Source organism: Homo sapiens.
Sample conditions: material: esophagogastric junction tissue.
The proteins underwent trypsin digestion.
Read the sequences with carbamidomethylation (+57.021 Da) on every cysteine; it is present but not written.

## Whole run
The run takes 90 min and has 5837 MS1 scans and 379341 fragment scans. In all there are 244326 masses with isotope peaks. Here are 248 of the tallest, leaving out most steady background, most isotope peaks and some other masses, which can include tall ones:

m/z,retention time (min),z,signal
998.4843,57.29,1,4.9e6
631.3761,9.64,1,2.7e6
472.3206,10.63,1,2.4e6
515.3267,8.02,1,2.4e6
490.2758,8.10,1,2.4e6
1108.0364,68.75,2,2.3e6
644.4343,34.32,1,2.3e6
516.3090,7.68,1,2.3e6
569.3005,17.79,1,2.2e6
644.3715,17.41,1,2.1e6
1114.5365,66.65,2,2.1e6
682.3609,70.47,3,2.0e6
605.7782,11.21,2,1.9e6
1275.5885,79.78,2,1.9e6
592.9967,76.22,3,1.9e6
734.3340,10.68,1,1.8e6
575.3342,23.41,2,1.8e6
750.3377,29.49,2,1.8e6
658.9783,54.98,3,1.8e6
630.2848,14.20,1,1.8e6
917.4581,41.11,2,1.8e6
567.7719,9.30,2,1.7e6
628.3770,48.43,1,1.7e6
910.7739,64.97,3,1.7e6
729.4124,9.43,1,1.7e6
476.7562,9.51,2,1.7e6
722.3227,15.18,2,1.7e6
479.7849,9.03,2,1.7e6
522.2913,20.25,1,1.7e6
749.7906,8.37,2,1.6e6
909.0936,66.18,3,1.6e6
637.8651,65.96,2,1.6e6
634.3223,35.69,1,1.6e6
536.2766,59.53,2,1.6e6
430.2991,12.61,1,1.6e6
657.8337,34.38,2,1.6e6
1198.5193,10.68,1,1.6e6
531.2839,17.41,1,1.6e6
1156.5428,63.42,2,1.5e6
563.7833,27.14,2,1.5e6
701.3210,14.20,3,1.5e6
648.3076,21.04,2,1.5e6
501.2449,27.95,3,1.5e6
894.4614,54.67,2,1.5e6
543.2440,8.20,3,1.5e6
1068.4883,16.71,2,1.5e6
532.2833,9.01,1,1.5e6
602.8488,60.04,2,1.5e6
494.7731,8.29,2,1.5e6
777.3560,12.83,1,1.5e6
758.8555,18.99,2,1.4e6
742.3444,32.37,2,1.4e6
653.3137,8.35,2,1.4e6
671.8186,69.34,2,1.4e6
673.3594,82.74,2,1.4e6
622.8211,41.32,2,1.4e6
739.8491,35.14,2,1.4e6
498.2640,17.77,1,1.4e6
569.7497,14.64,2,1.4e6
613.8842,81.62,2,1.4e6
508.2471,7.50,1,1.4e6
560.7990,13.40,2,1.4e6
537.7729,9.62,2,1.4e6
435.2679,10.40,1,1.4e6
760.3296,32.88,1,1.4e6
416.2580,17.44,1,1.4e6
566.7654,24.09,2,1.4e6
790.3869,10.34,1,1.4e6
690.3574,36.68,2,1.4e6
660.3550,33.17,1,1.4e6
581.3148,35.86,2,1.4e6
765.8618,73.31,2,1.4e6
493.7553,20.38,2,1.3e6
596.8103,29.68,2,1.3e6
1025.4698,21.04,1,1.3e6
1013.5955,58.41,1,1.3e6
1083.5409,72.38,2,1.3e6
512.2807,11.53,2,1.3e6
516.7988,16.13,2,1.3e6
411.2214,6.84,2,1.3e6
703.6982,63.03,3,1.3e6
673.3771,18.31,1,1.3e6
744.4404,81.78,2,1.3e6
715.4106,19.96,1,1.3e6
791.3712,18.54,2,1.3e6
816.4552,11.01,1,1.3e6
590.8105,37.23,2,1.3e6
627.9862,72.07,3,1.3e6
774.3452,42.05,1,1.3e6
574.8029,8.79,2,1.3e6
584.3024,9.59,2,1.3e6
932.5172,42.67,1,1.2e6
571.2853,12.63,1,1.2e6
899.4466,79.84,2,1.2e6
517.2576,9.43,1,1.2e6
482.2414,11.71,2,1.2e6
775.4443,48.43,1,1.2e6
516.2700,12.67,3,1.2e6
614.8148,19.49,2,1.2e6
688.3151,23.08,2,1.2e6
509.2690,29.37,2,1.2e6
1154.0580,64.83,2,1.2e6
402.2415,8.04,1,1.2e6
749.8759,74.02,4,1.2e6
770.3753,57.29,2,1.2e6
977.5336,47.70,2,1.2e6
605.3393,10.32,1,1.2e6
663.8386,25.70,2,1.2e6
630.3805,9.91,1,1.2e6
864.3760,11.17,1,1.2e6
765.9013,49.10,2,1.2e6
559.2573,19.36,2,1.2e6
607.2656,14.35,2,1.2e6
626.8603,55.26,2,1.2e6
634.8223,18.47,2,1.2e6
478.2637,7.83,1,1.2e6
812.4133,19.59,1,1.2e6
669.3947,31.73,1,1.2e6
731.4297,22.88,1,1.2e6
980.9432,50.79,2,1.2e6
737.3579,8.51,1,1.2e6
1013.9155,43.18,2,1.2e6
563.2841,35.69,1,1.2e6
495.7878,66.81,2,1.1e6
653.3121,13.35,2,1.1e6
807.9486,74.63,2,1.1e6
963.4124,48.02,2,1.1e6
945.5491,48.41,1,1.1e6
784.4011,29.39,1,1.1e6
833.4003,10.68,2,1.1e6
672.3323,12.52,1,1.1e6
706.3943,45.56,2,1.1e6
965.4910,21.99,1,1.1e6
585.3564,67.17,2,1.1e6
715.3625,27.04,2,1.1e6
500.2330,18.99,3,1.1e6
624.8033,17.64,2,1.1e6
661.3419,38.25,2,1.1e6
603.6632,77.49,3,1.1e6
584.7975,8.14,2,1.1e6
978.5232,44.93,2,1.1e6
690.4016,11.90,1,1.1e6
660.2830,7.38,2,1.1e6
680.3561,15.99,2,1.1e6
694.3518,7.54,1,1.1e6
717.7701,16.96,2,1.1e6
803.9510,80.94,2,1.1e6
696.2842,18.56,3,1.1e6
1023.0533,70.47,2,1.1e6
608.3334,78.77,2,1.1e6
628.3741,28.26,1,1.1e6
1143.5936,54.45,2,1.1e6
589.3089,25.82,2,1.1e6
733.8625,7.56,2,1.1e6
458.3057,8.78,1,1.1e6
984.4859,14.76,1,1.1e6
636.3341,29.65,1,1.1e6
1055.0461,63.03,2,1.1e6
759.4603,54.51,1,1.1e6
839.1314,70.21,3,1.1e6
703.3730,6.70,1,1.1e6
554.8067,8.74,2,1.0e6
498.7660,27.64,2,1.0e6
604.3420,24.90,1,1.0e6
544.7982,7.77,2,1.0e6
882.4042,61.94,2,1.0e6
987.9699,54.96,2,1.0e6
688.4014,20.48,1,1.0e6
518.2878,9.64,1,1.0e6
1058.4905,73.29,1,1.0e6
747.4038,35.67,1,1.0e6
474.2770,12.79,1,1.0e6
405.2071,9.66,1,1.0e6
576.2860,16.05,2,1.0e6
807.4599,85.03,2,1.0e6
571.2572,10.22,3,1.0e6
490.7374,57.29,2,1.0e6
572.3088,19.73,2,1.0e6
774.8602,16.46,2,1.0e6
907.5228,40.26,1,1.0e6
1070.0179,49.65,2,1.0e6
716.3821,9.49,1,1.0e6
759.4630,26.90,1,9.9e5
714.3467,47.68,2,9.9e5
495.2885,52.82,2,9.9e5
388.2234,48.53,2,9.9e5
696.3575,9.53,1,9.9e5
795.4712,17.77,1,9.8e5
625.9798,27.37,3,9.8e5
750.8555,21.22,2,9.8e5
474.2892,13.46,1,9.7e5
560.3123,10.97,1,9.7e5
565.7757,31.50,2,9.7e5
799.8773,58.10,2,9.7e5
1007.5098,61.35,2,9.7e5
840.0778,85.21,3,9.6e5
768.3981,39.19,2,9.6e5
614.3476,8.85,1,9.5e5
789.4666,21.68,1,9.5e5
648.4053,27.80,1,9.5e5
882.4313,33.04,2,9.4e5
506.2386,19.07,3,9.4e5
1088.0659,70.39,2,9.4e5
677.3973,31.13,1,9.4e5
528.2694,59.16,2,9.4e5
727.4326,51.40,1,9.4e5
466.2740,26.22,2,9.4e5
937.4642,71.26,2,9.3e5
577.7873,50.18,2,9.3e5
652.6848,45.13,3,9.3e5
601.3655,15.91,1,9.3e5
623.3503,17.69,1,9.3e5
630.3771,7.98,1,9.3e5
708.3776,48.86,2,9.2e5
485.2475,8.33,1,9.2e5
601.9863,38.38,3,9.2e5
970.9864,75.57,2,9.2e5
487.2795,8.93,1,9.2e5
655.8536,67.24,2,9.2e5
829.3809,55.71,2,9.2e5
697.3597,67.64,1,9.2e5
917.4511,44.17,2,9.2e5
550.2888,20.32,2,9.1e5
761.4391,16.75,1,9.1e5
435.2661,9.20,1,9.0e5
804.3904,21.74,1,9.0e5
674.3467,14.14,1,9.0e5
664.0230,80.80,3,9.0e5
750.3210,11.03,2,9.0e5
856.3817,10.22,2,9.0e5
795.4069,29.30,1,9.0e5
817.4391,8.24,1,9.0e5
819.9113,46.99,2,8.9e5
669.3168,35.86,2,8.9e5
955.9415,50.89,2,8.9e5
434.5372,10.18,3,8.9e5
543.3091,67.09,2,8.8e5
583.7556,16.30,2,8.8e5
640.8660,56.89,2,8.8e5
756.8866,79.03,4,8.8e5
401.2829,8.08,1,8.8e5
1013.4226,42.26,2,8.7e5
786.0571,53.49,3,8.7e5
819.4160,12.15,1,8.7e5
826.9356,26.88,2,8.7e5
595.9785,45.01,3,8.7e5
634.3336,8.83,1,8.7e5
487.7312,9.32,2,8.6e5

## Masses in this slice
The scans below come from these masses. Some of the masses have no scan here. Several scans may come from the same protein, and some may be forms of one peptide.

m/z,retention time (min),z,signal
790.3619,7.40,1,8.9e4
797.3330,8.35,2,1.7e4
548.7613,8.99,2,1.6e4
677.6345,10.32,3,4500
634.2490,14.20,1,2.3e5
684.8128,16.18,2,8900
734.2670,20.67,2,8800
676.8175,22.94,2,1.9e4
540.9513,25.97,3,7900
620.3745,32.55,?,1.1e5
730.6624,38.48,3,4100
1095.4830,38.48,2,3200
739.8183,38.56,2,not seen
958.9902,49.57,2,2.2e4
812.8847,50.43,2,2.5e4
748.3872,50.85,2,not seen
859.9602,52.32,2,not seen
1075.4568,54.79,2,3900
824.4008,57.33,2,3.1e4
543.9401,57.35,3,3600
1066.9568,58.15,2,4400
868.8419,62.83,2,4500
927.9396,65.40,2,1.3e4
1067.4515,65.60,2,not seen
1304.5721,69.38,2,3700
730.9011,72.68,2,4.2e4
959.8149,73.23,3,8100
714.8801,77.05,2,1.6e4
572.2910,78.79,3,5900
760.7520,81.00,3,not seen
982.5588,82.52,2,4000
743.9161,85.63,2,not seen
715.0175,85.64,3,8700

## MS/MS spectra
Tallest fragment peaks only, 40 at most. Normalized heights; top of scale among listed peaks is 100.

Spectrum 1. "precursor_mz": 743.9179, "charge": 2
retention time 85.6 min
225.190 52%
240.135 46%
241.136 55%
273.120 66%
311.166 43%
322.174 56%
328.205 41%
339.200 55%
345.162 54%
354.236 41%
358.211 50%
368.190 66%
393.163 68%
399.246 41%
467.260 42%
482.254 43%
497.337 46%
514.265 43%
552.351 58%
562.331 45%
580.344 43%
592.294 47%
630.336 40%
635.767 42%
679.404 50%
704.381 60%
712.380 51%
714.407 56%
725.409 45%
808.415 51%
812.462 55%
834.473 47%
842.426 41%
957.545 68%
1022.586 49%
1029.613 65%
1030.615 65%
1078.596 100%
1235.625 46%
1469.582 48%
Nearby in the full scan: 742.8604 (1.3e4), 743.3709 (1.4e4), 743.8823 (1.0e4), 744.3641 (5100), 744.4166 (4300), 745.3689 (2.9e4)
Ranked matches:
* [Delta:H(2)C(2)]-VNVAGLVLAGSADFK, probability 0.40
* something unlisted, probability 0.60
From: Eukaryotic peptide chain release factor subunit 1 (ETF1, P62495), if the peptide is right
Peak labels:
240.14  b2
322.17  b3-NH3
339.20  b3
467.26  b5
552.35  a6
562.33  b6-H2O
580.34  b6
679.40  b7
808.42  y8

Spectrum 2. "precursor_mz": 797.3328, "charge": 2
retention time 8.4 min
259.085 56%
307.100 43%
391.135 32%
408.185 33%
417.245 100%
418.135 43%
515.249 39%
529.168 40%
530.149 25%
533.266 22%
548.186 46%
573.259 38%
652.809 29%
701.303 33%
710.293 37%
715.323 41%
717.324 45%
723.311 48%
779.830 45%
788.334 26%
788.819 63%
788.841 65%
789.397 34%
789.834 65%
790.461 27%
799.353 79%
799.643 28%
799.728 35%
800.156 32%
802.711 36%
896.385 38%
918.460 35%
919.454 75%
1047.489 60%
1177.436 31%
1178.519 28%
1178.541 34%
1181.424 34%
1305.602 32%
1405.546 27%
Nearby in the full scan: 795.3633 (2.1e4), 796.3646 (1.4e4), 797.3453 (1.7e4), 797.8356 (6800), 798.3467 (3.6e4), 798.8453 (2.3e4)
Ranked matches:
* CEQEEEKEDLER, probability 0.99
From: Rab3 GTPase-activating protein catalytic subunit (RAB3GAP1, Q15042)
Peak labels:
417.25  y3
418.14  b3
515.25  y4-NH3
529.17  b4-H2O
530.15  b4-NH3
652.81  y10 2+
710.29  b11 2+
717.32  y11 2+
788.33  parent-H2O 2+
788.82  parent-NH3 2+
789.40  y6
918.46  y7
1047.49  y8
1177.44  b9

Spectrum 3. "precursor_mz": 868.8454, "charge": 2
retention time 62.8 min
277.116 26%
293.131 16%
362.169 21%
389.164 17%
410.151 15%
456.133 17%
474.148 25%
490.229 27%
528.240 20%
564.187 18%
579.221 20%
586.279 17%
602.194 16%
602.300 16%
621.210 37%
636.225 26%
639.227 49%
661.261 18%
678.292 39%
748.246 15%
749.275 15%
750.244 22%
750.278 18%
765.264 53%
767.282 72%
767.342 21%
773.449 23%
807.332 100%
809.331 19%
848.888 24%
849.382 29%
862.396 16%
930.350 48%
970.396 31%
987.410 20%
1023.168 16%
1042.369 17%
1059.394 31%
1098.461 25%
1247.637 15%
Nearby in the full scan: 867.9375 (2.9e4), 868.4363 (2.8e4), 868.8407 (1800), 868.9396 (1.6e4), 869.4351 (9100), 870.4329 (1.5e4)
Ranked matches:
* VDFQGMEYQGGDDEF, probability 0.99
From: Eukaryotic peptide chain release factor subunit 1 (ETF1, P62495)
Peak labels:
277.12  y2-H2O
362.17  b3
410.15  y3
490.23  b4
564.19  y5-H2O
621.21  y6-H2O
639.23  y6
661.26  b6-NH3
678.29  b6
749.28  y7-H2O
767.28  y7
807.33  b7
930.35  y8
970.40  b8
1042.37  y9-NH3
1059.39  y9
1098.46  b9

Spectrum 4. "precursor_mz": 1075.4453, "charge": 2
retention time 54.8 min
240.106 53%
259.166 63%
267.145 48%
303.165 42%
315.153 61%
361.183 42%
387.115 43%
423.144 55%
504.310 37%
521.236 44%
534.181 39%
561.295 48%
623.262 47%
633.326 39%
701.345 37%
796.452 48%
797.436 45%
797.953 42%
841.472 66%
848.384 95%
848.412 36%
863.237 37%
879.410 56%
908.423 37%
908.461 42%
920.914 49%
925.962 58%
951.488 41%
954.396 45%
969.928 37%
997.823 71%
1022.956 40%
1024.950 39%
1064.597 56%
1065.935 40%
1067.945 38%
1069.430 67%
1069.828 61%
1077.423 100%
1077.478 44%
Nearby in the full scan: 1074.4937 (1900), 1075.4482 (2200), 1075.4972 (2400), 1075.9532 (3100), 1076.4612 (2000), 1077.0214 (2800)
Ranked matches: unidentified

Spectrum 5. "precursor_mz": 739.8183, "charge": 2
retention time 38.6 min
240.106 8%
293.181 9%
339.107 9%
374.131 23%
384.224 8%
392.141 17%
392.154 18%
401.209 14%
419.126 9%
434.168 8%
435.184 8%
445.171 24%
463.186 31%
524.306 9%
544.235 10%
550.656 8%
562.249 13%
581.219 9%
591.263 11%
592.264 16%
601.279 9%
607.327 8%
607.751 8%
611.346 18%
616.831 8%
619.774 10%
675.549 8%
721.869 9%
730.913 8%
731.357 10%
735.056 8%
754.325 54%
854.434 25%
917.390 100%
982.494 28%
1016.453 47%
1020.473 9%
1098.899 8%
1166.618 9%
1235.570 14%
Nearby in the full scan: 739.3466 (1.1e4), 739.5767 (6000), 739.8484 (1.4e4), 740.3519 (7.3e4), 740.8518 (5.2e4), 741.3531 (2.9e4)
Ranked matches:
* EDFAVYYCQQR, probability 0.99
From: Immunoglobulin kappa variable 3D-11 (IGKV3D-11, A0A0A0MRZ8) (or a close relative)
Peak labels:
374.13  b3-H2O
392.14  b3
435.18  a4
445.17  b4-H2O
463.19  b4
544.24  b5-H2O
562.25  b5
591.26  y4
754.33  y5
917.39  y6
1016.45  y7

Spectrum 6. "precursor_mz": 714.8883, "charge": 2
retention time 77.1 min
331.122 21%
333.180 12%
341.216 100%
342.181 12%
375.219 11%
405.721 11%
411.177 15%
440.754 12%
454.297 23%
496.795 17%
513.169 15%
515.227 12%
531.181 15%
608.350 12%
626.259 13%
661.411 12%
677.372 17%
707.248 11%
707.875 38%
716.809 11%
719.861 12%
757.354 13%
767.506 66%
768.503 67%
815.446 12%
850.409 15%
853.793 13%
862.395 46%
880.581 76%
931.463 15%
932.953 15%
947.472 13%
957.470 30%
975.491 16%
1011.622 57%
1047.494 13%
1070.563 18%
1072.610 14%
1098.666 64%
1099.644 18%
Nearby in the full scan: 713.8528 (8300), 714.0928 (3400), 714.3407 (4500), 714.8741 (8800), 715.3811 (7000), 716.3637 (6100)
Ranked matches:
* GN[Deamidated]GTSMISLIIPPK, probability 0.95
From: Eukaryotic peptide chain release factor subunit 1 (ETF1, P62495)
Peak labels:
331.12  b4
341.22  y3
454.30  y4
531.18  b6-H2O
677.37  y13-H2O 2+
767.51  y7
862.40  b9
880.58  y8
957.47  b10-H2O
1011.62  y9
1070.56  b11-H2O
1098.67  y10

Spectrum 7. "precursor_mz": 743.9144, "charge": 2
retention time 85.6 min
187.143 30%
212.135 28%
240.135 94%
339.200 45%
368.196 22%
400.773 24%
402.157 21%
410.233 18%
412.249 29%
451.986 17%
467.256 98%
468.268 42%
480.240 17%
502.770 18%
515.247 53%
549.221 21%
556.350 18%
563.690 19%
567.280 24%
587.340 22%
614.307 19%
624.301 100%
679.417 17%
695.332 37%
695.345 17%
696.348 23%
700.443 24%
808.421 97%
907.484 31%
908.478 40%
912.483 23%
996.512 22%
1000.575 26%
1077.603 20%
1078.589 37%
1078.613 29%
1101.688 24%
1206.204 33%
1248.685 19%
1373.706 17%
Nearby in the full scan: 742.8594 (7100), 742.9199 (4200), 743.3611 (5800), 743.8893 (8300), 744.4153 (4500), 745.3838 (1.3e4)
Ranked matches:
* [Delta:H(2)C(2)]-VNVAGLVLAGSADFK, probability 0.90
From: Eukaryotic peptide chain release factor subunit 1 (ETF1, P62495)
Peak labels:
240.14  b2
339.20  b3
410.23  b4
467.26  b5
480.24  y4
567.28  y5
624.30  y6
679.42  b7
695.33  y7
808.42  y8
907.48  y9
1077.60  y11
1078.61  b12

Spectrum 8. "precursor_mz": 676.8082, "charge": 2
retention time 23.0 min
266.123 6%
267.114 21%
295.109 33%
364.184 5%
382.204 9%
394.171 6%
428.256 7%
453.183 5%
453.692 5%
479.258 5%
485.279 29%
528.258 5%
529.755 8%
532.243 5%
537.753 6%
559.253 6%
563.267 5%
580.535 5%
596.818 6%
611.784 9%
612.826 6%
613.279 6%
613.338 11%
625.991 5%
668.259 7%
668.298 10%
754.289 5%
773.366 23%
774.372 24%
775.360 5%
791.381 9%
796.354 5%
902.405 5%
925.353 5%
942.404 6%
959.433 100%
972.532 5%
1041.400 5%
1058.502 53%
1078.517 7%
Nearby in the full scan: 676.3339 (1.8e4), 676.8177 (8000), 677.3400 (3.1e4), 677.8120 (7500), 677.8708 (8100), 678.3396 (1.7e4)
Ranked matches:
* MYVGECQGPGVR, probability 0.99
From: Rab3 GTPase-activating protein catalytic subunit (RAB3GAP1, Q15042)
Peak labels:
267.11  a2
295.11  b2
394.17  b3
428.26  y4
485.28  y5
529.76  y10 2+
613.34  y6
668.30  parent-NH3 2+
773.37  y7
902.41  y8
925.35  b8
942.40  y9-NH3
959.43  y9
1058.50  y10

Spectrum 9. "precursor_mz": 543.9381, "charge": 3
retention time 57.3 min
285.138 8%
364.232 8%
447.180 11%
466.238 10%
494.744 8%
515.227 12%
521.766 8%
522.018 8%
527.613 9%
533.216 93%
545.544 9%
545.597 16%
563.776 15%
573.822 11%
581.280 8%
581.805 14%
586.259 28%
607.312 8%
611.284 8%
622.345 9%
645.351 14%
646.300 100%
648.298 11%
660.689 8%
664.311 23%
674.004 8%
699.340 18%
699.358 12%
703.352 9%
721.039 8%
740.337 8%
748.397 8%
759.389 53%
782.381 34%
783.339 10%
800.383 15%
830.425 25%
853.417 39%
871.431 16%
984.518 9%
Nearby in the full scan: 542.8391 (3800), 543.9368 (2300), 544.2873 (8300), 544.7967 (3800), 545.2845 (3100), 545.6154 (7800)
Ranked matches:
* FHTEALTALLSD[Dehydrated]DSK, probability 0.25
* FHTEALTALLSDD[Dehydrated]SK, probability 0.25
* FHTEALTALLS[Dehydrated]DDSK, probability 0.20
* FHTEALTALLSDDS[Dehydrated]K, probability 0.20
These differ only in where the modification sits.
From: Eukaryotic peptide chain release factor subunit 1 (ETF1, P62495)
Peak labels (top candidate):
285.14  b2
466.24  y9 2+
515.23  b4
533.22  y5
586.26  b5
646.30  y6
699.34  b6
759.39  y7
782.38  b7-H2O
800.38  b7
830.43  y8
853.42  b8-H2O
871.43  b8
984.52  b9

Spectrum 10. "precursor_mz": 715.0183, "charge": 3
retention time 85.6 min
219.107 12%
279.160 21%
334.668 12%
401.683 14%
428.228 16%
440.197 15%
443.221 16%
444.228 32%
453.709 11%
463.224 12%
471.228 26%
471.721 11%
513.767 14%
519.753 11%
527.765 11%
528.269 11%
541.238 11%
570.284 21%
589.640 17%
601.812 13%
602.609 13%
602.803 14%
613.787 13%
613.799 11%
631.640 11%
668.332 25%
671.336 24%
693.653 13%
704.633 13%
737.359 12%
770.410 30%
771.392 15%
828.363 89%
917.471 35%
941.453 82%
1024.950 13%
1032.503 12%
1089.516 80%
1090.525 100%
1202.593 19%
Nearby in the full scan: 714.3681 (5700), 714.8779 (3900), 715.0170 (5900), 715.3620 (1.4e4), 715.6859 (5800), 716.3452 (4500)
Ranked matches:
* KAENPQCLLGDFVTEFFK, probability 0.99
From: Rab3 GTPase-activating protein catalytic subunit (RAB3GAP1, Q15042)
Peak labels:
334.67  b6 2+
443.22  b4
444.23  CLLG internal
471.23  b8 2+
527.77  b9 2+
528.27  b9 2+ 13C
570.28  y4
601.81  y10 2+
613.80  b11 2+
668.33  b6
671.34  y5
770.41  y6
828.36  b7
917.47  y7
941.45  b8
1032.50  y8
1089.52  y9
1090.53  y9 13C
1202.59  y10

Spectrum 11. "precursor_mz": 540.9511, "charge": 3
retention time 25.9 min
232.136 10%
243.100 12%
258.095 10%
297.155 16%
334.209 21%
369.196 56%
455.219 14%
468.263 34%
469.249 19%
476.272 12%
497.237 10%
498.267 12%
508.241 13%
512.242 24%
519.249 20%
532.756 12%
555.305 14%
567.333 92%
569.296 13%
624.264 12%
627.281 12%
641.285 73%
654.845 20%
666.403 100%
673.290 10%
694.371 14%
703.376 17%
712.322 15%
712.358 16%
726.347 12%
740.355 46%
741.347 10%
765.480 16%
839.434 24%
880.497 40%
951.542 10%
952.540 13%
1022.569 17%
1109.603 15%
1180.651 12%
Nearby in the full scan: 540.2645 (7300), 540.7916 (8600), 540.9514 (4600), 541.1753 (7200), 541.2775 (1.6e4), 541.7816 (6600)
Ranked matches:
* SGAPQASAADVVVVHGR, probability 0.99
From: 3-ketoacyl-CoA thiolase, peroxisomal (ACAA1, P09110)
Peak labels:
232.14  y2
297.16  APQ internal
369.20  y3
455.22  PQASA internal
468.26  y4
476.27  y9 2+
512.24  b6
555.31  y11 2+
567.33  y5
654.85  y13 2+
666.40  y6
694.37  y14-H2O 2+
703.38  y14 2+
741.35  b9
765.48  y7
880.50  y8
951.54  y9
1022.57  y10
1109.60  y11
1180.65  y12

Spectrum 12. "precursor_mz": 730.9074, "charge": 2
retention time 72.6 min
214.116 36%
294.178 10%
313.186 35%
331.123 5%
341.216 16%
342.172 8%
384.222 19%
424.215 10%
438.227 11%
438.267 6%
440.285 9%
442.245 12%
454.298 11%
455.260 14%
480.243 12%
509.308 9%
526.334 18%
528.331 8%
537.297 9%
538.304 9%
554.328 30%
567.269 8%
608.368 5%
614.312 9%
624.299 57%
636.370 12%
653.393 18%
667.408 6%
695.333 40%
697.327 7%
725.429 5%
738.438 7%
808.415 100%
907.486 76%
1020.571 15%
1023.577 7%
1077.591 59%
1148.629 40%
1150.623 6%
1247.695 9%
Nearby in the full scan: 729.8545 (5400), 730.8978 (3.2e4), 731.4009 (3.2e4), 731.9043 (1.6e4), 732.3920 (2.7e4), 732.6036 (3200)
Relative to scan 7, this peptide measures about 26.01 Da lighter. Shared peaks include that scan's y4, y5, y6, y7, y8, y9 and y11. Moved by the same mass: that scan's b2 to 214.12, b3 to 313.19, b4 to 384.22, b7 to 653.39.
Ranked matches:
* VNVAGLVLAGSADFK, probability 0.99
From: Eukaryotic peptide chain release factor subunit 1 (ETF1, P62495)
Peak labels:
214.12  b2
294.18  y2
313.19  b3
331.12  GSAD internal
341.22  VAGL internal
384.22  b4
424.22  b5-NH3
480.24  y4
526.33  a6
537.30  b6-NH3
554.33  b6
567.27  y5
624.30  y6
636.37  b7-NH3
653.39  b7
695.33  y7
808.42  y8
907.49  y9
1020.57  y10
1077.59  y11
1148.63  y12
1247.70  y13

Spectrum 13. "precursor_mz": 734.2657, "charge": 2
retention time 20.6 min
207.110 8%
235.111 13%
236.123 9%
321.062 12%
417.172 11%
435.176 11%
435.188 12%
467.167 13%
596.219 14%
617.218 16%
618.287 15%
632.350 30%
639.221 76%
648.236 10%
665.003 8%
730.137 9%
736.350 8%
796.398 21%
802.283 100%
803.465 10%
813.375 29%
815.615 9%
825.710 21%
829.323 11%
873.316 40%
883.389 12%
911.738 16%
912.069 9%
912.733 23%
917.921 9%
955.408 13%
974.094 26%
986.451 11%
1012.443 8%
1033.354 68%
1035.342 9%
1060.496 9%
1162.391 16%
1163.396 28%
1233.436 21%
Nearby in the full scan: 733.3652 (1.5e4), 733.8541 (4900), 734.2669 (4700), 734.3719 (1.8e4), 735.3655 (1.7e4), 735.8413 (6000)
Ranked matches:
* SFAECAYGDCCK, probability 0.99
From: Disintegrin and metalloproteinase domain-containing protein 9 (ADAM9, Q13443)
Peak labels:
207.11  a2
235.11  b2
417.17  b4-H2O
435.19  b4
467.17  y3
617.22  y10 2+
639.22  y5
648.24  b6-H2O
802.28  y6
829.32  b7
873.32  y7
1033.35  y8
1162.39  y9
1233.44  y10

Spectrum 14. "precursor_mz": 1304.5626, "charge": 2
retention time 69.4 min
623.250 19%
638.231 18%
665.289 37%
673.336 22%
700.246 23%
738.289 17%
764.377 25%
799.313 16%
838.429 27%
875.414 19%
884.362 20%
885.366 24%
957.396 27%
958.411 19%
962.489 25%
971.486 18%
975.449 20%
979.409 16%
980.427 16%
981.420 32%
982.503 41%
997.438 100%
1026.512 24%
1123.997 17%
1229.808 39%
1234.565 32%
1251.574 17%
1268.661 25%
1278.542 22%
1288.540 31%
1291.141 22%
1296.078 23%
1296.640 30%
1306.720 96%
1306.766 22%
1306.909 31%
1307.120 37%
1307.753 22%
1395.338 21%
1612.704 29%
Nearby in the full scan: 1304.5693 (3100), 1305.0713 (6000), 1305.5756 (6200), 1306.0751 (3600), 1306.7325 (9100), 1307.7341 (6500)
Ranked matches:
* TVDFCNFIPDNSQLEYTQECK, probability 0.90
From: Regulator of MON1-CCZ1 complex (RMC1, Q96DM3)
Peak labels:
623.25  b5
665.29  y5
884.36  b7
957.40  y7
980.43  b8-NH3
997.44  b8
1296.08  parent-NH3 2+

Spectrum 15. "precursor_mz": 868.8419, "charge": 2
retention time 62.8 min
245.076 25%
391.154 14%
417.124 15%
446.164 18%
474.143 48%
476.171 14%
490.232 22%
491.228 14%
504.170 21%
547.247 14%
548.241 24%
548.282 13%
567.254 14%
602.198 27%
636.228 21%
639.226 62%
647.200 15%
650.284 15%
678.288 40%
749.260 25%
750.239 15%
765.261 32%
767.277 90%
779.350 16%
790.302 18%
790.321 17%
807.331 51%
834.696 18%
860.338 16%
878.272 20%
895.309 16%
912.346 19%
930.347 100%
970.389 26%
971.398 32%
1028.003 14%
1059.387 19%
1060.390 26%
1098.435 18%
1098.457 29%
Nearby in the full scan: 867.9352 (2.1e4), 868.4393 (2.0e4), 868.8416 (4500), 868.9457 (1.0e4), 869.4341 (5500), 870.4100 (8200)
Same precursor as scan 3 and at about the same time. The peaks in common include scan 3's b6, b7, b8, b9, y6, y7, y8 and y9.
Ranked matches:
* VDFQGMEYQGGDDEF, probability 0.90
From: Eukaryotic peptide chain release factor subunit 1 (ETF1, P62495)
Peak labels:
245.08  DE internal
417.12  GDDE internal
490.23  b4
547.25  b5
639.23  y6
678.29  b6
749.26  y7-H2O
767.28  y7
790.30  b7-NH3
807.33  b7
860.34  parent-NH3 2+
912.35  y8-H2O
930.35  y8
970.39  b8
971.40  b8 13C
1059.39  y9
1098.46  b9

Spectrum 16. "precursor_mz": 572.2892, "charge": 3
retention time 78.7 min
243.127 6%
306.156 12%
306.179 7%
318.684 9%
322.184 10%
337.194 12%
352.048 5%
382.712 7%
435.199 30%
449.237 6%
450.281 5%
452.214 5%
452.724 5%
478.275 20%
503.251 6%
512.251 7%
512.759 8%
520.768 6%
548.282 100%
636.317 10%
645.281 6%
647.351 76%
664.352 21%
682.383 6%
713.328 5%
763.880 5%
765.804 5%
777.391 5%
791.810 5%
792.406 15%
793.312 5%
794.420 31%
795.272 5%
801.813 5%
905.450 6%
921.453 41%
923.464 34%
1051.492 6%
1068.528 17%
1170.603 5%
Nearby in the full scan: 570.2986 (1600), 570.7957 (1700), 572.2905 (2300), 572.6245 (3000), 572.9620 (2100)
Ranked matches:
* GVAHLWQEFVLEMR, probability 0.99
From: Rab3 GTPase-activating protein catalytic subunit (RAB3GAP1, Q15042)
Peak labels:
306.16  y2
322.18  AHL internal
435.20  y3
450.28  a5
478.28  b5
548.28  y4
647.35  y5
664.35  b6
777.39  y6-NH3
792.41  b7
794.42  y6
905.45  y7-H2O
921.45  b8
923.46  y7
1051.49  b9-NH3
1068.53  b9

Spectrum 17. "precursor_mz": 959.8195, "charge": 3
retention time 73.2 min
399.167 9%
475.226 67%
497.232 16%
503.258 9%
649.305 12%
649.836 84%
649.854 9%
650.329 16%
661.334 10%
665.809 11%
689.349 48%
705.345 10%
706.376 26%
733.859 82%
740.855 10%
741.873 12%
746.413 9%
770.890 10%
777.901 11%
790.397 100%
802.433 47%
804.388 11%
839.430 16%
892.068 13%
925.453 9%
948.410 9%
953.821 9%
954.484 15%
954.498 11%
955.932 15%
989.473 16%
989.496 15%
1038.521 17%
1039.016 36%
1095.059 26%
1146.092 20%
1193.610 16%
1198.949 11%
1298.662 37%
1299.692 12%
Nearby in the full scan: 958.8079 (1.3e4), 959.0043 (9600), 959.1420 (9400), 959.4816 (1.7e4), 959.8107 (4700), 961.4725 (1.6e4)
Ranked matches: unassigned

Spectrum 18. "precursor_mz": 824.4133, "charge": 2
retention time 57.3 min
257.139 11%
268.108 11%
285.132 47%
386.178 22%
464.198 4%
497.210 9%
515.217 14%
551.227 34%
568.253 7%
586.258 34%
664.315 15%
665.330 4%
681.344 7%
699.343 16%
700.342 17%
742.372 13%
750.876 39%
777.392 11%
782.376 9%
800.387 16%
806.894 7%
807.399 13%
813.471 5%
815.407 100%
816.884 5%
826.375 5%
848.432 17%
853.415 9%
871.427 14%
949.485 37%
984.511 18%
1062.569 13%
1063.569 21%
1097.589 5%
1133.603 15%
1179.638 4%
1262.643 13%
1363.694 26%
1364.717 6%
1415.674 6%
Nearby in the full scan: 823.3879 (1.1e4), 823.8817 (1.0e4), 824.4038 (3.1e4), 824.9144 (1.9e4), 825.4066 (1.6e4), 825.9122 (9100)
Ranked matches:
* FHTEALTALLSDDSK, probability 0.99
From: Eukaryotic peptide chain release factor subunit 1 (ETF1, P62495)
Peak labels:
257.14  a2
285.13  b2
386.18  b3
464.20  y4
497.21  b4-H2O
515.22  b4
551.23  y5
568.25  b5-H2O
586.26  b5
664.32  y6
681.34  b6-H2O
699.34  b6
742.37  y14-NH3 2+
750.88  y14 2+
777.39  y7
782.38  b7-H2O
800.39  b7
815.41  parent-H2O 2+
848.43  y8
853.42  b8-H2O
871.43  b8
949.49  y9
984.51  b9
1062.57  y10
1097.59  b10
1133.60  y11
1262.64  y12
1363.69  y13

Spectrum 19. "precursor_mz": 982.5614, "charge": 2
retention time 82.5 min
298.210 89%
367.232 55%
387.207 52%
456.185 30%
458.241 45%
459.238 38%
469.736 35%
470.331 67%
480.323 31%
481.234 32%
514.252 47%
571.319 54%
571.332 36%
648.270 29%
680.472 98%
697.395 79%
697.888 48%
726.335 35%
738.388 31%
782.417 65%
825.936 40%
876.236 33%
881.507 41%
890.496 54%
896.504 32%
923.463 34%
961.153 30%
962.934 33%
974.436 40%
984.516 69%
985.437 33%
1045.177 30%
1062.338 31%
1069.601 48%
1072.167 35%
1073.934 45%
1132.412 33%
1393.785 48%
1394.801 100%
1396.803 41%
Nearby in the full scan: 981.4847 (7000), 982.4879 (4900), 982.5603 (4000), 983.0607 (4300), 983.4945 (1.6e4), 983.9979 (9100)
Ranked matches:
* IALCLPNICTQPIPLLK, probability 0.99
From: Poly(ADP-ribose) glycohydrolase (PARG, Q86W56)
Peak labels:
298.21  b3
387.21  LCL internal
458.24  b4
470.33  y4
571.33  b5
680.47  y6
697.40  y12 2+
782.42  b7
890.50  y15 2+
1069.60  y9
1393.79  y12

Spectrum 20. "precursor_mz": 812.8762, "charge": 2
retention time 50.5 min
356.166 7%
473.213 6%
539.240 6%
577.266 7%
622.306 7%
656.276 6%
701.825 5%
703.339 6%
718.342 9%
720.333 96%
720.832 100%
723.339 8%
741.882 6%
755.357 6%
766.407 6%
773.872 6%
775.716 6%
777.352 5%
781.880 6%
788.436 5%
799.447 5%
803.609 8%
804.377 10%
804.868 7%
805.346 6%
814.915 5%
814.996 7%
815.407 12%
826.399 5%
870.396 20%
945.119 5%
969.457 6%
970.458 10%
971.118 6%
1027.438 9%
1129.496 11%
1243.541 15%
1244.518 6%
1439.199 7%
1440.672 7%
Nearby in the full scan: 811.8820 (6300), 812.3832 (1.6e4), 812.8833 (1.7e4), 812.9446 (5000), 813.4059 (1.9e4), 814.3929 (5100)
Ranked matches:
* ANPVNCVFFDEANK, probability 0.99
From: Regulator of MON1-CCZ1 complex (RMC1, Q96DM3)
Peak labels:
473.21  VNCV internal
656.28  b6
720.33  y12 2+
720.83  y12 2+ 13C
723.34  y6
755.36  b7
777.35  y13 2+
804.38  parent-NH3 2+
870.40  y7
969.46  y8
1129.50  y9
1243.54  y10

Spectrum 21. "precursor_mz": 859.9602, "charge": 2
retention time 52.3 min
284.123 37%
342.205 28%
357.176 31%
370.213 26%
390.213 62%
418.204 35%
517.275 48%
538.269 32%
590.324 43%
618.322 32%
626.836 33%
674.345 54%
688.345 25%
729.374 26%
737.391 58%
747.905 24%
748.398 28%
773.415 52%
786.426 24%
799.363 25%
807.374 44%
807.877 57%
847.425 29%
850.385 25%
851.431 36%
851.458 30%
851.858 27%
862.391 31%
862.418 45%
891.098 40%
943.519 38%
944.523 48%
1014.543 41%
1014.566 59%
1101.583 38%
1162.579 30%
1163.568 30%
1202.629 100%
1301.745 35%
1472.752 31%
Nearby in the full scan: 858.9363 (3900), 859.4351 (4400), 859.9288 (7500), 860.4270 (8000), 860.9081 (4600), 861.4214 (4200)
Ranked matches:
* FVGGGVTSAGLVQEEIR, probability 0.99
From: Poly(ADP-ribose) glycohydrolase (PARG, Q86W56)
Peak labels:
357.18  VQE internal
390.21  a5
418.20  b5
517.28  b6
590.32  a7
618.32  b7
674.35  y5
773.42  y6
786.43  y16 2+
851.43  parent-NH3 2+
943.52  y8
1014.57  y9
1101.58  y10
1202.63  y11
1472.75  y15

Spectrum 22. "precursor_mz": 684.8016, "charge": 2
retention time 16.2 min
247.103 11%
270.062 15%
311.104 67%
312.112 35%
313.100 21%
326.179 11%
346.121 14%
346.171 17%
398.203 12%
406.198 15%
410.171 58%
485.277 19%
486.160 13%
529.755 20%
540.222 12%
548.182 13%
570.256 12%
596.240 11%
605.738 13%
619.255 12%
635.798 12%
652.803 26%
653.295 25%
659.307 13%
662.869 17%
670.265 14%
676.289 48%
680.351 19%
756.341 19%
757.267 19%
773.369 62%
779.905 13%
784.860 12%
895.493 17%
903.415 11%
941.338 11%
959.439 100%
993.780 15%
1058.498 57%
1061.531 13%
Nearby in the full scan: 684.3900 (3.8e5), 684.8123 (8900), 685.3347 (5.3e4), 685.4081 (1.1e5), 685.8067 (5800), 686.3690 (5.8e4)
Against scan 8, the neutral mass is about 15.99 Da heavier. Shared peaks include that scan's y5, y7, y9, y10 and y10 2+. Moved by the same mass: scan 8's b2 to 311.10, b8 to 941.34.
Ranked matches:
* M[Oxidation]YVGECQGPGVR, probability 0.90
From: Rab3 GTPase-activating protein catalytic subunit (RAB3GAP1, Q15042)
Peak labels:
311.10  b2
410.17  b3
485.28  y5
529.76  y10 2+
596.24  b5
652.80  parent-CH4SO 2+
676.29  parent-NH3 2+
756.34  y7-NH3
773.37  y7
941.34  b8
959.44  y9
1058.50  y10

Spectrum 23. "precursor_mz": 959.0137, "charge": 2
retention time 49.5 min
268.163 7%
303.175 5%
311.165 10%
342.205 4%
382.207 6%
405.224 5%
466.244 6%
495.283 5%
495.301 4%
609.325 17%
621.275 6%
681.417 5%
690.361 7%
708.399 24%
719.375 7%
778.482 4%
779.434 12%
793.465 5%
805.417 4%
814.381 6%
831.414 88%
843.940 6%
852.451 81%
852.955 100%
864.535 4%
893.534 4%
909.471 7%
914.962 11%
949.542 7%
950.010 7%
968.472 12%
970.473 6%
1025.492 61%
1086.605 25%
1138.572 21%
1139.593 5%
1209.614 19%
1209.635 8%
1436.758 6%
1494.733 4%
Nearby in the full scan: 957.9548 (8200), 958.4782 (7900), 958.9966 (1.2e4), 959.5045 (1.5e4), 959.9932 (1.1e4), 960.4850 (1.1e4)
Ranked matches:
* VNPLGGAVALGHPLGCTGAR, probability 0.99
From: 3-ketoacyl-CoA thiolase, peroxisomal (ACAA1, P09110)
Peak labels:
268.16  PLG internal
303.18  y3
382.21  NPLG internal
405.22  LGHP internal
609.33  b7
621.28  y6
690.36  y14 2+
708.40  b8
779.43  b9
814.38  y8-NH3
831.41  y8
843.94  y18-NH3 2+
852.45  y18 2+
852.96  y18 2+ 13C
909.47  y19 2+
949.54  b11
950.01  parent-H2O 2+
968.47  y9
1025.49  y10
1086.61  b12
1138.57  y11
1209.61  y12
1436.76  y15

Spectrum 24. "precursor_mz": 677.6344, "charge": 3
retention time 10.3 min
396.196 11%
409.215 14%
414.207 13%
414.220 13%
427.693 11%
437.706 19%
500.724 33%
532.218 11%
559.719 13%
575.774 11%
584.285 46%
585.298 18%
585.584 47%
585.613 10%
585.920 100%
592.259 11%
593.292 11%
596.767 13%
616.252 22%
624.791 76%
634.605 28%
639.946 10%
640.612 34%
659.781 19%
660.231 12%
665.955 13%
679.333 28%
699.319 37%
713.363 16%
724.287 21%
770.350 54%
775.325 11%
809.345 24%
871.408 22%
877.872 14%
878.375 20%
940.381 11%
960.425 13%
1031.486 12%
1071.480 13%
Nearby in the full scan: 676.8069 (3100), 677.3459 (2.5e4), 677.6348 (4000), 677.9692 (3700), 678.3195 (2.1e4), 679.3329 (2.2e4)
Ranked matches:
* IYHAVESCAETADHSGQR, probability 0.99
From: Poly(ADP-ribose) glycohydrolase (PARG, Q86W56)
Peak labels:
396.20  b3-H2O
414.22  b3
427.69  y8-NH3 2+
500.72  y9 2+
584.29  y5
585.58  y16 3+
616.25  y11 2+
639.95  y17 3+
659.78  y12 2+
699.32  y6
713.36  b6
724.29  y13 2+
770.35  y7
809.35  y15 2+
871.41  y8
877.87  y16 2+
878.38  y16 2+ 13C
960.43  b8
1071.48  y10

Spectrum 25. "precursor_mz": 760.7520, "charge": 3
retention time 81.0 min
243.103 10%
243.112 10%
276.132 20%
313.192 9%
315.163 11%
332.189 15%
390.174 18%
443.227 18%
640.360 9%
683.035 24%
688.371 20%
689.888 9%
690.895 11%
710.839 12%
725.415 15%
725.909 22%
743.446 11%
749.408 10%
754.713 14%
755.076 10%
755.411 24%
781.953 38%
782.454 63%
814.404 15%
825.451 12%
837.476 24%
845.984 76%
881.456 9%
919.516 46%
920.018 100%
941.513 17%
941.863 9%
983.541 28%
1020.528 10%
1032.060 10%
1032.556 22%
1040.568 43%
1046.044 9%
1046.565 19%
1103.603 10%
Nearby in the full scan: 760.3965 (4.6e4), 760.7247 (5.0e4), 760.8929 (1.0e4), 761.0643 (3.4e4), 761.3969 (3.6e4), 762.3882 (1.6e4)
Ranked matches:
* SLNQFQIAVQHYLHELVIK, probability 0.90
From: Regulator of MON1-CCZ1 complex (RMC1, Q96DM3)
Peak labels:
276.13  QF internal
315.16  b3
390.17  NQF internal
443.23  b4
640.36  y10 2+
689.89  y11 2+
725.42  y12 2+
755.08  parent-NH3 3+
755.41  parent-NH3 3+ 13C
781.95  y13 2+
782.45  y13 2+ 13C
814.40  b7-NH3
837.48  y14-NH3 2+
845.98  y14 2+
919.52  y15 2+
920.02  y15 2+ 13C
983.54  y16 2+
1032.06  y17-NH3 2+
1032.56  y17-NH3 2+ 13C
1040.57  y17 2+

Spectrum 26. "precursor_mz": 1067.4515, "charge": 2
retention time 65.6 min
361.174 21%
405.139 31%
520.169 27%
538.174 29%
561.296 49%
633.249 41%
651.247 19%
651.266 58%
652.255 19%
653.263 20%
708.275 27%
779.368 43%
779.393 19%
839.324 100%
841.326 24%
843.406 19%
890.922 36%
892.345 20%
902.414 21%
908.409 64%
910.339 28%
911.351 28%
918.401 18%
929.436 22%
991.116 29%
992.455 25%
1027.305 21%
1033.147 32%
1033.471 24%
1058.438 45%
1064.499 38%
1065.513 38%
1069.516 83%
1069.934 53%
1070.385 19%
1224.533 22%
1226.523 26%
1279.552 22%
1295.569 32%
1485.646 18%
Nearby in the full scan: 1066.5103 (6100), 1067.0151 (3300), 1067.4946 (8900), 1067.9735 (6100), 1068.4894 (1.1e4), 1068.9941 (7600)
Ranked matches:
* N[Deamidated]GSYDIGMACGVESMSLADR, probability 0.90
From: 3-ketoacyl-CoA thiolase, peroxisomal (ACAA1, P09110)
Peak labels:
405.14  b4-H2O
520.17  b5-H2O
538.17  b5
561.30  y5
633.25  b6-H2O
651.27  b6
708.28  b7
779.37  y7
839.32  b8
892.35  b9-H2O
908.41  y8
1058.44  parent-H2O 2+
1064.50  y10
1070.39  b10
1224.53  y11
1295.57  y12

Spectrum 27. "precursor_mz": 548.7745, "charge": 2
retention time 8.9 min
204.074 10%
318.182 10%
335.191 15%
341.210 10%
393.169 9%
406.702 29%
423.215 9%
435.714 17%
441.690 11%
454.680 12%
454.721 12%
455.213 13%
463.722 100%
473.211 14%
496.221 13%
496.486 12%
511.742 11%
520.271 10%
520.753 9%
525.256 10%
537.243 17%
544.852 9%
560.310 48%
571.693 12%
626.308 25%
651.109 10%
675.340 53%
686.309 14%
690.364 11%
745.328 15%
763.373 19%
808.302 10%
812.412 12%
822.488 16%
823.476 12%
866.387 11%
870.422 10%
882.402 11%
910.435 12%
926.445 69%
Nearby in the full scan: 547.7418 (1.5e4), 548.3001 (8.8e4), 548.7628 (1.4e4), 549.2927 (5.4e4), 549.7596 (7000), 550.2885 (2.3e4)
Ranked matches:
* GIGGHDNISAR, probability 0.99
From: Regulator of MON1-CCZ1 complex (RMC1, Q96DM3)
Peak labels:
406.70  y7 2+
454.72  y9-H2O 2+
455.21  y9-NH3 2+
463.72  y9 2+
520.27  y10 2+
537.24  b6
560.31  y5
675.34  y6
812.41  y7
926.45  y9

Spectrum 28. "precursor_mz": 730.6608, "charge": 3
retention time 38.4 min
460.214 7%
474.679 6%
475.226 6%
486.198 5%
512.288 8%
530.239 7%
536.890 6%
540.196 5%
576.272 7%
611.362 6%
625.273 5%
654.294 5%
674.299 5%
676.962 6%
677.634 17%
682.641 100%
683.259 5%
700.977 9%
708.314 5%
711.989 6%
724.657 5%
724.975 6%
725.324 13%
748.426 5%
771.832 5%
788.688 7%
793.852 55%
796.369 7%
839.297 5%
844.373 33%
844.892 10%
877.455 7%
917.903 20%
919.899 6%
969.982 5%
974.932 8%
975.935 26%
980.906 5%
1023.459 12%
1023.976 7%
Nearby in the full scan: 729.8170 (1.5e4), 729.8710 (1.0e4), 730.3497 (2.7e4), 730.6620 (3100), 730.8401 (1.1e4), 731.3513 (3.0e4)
Ranked matches:
* GSPNFTPGEHCEEHVAFFK, probability 0.99
From: Regulator of MON1-CCZ1 complex (RMC1, Q96DM3)
Peak labels:
486.20  b5-NH3
512.29  y4
611.36  y5
682.64  y17 3+
708.31  y11-NH3 2+
724.66  parent-H2O 3+
724.98  parent-NH3 3+
748.43  y6
793.85  y13 2+
844.37  y14 2+
877.46  y7
917.90  y15 2+
974.93  y16 2+
1023.46  y17 2+

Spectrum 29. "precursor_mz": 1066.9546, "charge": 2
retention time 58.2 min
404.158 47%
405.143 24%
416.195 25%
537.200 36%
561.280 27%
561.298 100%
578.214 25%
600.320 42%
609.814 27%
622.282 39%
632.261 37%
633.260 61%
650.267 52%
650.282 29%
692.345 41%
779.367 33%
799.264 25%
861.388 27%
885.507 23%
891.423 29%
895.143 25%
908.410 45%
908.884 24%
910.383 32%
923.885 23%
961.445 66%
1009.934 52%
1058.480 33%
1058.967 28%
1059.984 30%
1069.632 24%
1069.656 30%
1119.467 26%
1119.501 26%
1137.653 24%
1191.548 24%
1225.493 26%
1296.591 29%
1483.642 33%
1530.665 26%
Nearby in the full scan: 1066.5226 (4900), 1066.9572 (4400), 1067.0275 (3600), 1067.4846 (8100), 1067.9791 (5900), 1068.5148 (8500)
Against scan 26, this peptide measures about 0.99 Da lighter. The peaks in common include that scan's y5, y7 and y8. Shifted by that mass: scan 26's b6 to 650.28.
Ranked matches:
* NGSYDIGMACGVESMSLADR, probability 0.90
From: 3-ketoacyl-CoA thiolase, peroxisomal (ACAA1, P09110)
Peak labels:
404.16  b4-H2O
405.14  b4-NH3
537.20  b5
561.30  y5
622.28  a6
632.26  b6-H2O
633.26  b6-NH3
650.28  b6
692.35  y6
779.37  y7
908.41  y8
1009.93  y19 2+
1225.49  b12
1483.64  y14

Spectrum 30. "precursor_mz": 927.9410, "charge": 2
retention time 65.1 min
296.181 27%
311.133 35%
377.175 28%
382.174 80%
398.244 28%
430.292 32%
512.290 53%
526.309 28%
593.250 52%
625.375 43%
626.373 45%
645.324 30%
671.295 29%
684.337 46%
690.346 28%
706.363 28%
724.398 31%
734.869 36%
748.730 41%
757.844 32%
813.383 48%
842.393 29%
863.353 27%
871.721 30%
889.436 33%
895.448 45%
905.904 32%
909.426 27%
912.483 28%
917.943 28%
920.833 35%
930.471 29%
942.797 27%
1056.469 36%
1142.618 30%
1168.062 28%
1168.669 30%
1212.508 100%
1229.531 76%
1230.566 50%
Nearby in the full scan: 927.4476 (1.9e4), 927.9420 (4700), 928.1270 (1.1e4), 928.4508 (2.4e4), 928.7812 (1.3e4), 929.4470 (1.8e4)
Ranked matches:
* MVILSVCSQMLSESDR, probability 0.60
* something unlisted, probability 0.40
From: Regulator of MON1-CCZ1 complex (RMC1, Q96DM3), if the peptide is right
Peak labels:
377.18  y3
526.31  b5-H2O
593.25  y5
625.38  b6-H2O
1212.51  y10

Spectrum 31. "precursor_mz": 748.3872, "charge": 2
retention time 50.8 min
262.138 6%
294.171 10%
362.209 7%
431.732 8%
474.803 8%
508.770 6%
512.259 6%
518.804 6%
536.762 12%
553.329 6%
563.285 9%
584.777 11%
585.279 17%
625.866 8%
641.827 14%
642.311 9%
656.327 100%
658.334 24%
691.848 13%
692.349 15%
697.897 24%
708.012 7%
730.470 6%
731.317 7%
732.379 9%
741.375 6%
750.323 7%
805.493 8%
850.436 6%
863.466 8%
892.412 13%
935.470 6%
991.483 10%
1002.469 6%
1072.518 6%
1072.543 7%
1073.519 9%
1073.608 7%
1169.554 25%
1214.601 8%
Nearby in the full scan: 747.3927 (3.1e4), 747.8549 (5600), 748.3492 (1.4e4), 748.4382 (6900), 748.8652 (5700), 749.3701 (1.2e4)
Ranked matches:
* IAPAAHSDAVLSESK, probability 0.90
From: Rab3 GTPase-activating protein catalytic subunit (RAB3GAP1, Q15042)
Peak labels:
536.76  y10 2+
563.29  y11-H2O 2+
656.33  y13 2+
691.85  y14 2+
692.35  y14 2+ 13C
935.47  y9
1072.52  y10
1214.60  y12

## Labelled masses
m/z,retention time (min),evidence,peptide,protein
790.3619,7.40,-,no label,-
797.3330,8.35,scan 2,CEQEEEKEDLER,RAB3GAP1
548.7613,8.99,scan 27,GIGGHDNISAR,RMC1
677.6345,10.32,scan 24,IYHAVESCAETADHSGQR,PARG
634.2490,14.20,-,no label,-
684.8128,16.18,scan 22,M[Oxidation]YVGECQGPGVR,RAB3GAP1
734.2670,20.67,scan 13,SFAECAYGDCCK,ADAM9
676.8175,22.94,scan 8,MYVGECQGPGVR,RAB3GAP1
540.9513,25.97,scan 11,SGAPQASAADVVVVHGR,ACAA1
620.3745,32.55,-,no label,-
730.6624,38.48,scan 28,GSPNFTPGEHCEEHVAFFK,RMC1
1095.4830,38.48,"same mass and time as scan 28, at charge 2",GSPNFTPGEHCEEHVAFFK,RMC1
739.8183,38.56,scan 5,EDFAVYYCQQR,IGKV3D-11 (or a close relative)
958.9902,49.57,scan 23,VNPLGGAVALGHPLGCTGAR,ACAA1
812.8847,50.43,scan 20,ANPVNCVFFDEANK,RMC1
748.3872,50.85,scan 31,IAPAAHSDAVLSESK,RAB3GAP1
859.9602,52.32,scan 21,FVGGGVTSAGLVQEEIR,PARG
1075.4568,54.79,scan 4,no label,-
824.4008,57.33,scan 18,FHTEALTALLSDDSK,ETF1
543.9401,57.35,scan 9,FHTEALTALLSD[Dehydrated]DSK (site uncertain),ETF1
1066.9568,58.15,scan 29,NGSYDIGMACGVESMSLADR,ACAA1
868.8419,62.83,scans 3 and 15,VDFQGMEYQGGDDEF,ETF1
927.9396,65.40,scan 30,MVILSVCSQMLSESDR (uncertain),"RMC1, if the peptide is right"
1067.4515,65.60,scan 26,N[Deamidated]GSYDIGMACGVESMSLADR,ACAA1
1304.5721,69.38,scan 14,TVDFCNFIPDNSQLEYTQECK,RMC1
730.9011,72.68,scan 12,VNVAGLVLAGSADFK,ETF1
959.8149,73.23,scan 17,no label,-
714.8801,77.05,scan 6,GN[Deamidated]GTSMISLIIPPK,ETF1
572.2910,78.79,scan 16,GVAHLWQEFVLEMR,RAB3GAP1
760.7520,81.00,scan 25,SLNQFQIAVQHYLHELVIK,RMC1
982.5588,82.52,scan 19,IALCLPNICTQPIPLLK,PARG
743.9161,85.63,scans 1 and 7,[Delta:H(2)C(2)]-VNVAGLVLAGSADFK,ETF1
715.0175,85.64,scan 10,KAENPQCLLGDFVTEFFK,RAB3GAP1

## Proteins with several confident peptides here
- Scans 2, 8, 10, 16, 22 and 31: 5 peptides of Rab3 GTPase-activating protein catalytic subunit (RAB3GAP1, Q15042). These scans cover residues 130-144, 176-187, 316-333, 476-489 and 858-869 of its 981 residues.
- Scans 3, 6, 7, 9, 12, 15 and 18: 4 peptides of Eukaryotic peptide chain release factor subunit 1 (ETF1, P62495). These scans cover residues 29-42, 131-145, 219-233 and 417-431 of its 437 residues. Scan 1 may belong here too.
- Scans 11, 23, 26 and 29: 3 peptides of 3-ketoacyl-CoA thiolase, peroxisomal (ACAA1, P09110). These scans cover residues 28-44, 139-158 and 366-385 of its 424 residues.
- Scans 14, 20, 25, 27 and 28: 5 peptides of Regulator of MON1-CCZ1 complex (RMC1, Q96DM3). These scans cover residues 20-33, 87-107, 489-507, 584-594 and 625-643 of its 657 residues. Scan 30 may belong here too.
- Scans 19, 21 and 24: 3 peptides of Poly(ADP-ribose) glycohydrolase (PARG, Q86W56). These scans cover residues 600-616, 742-758 and 956-973 of its 976 residues.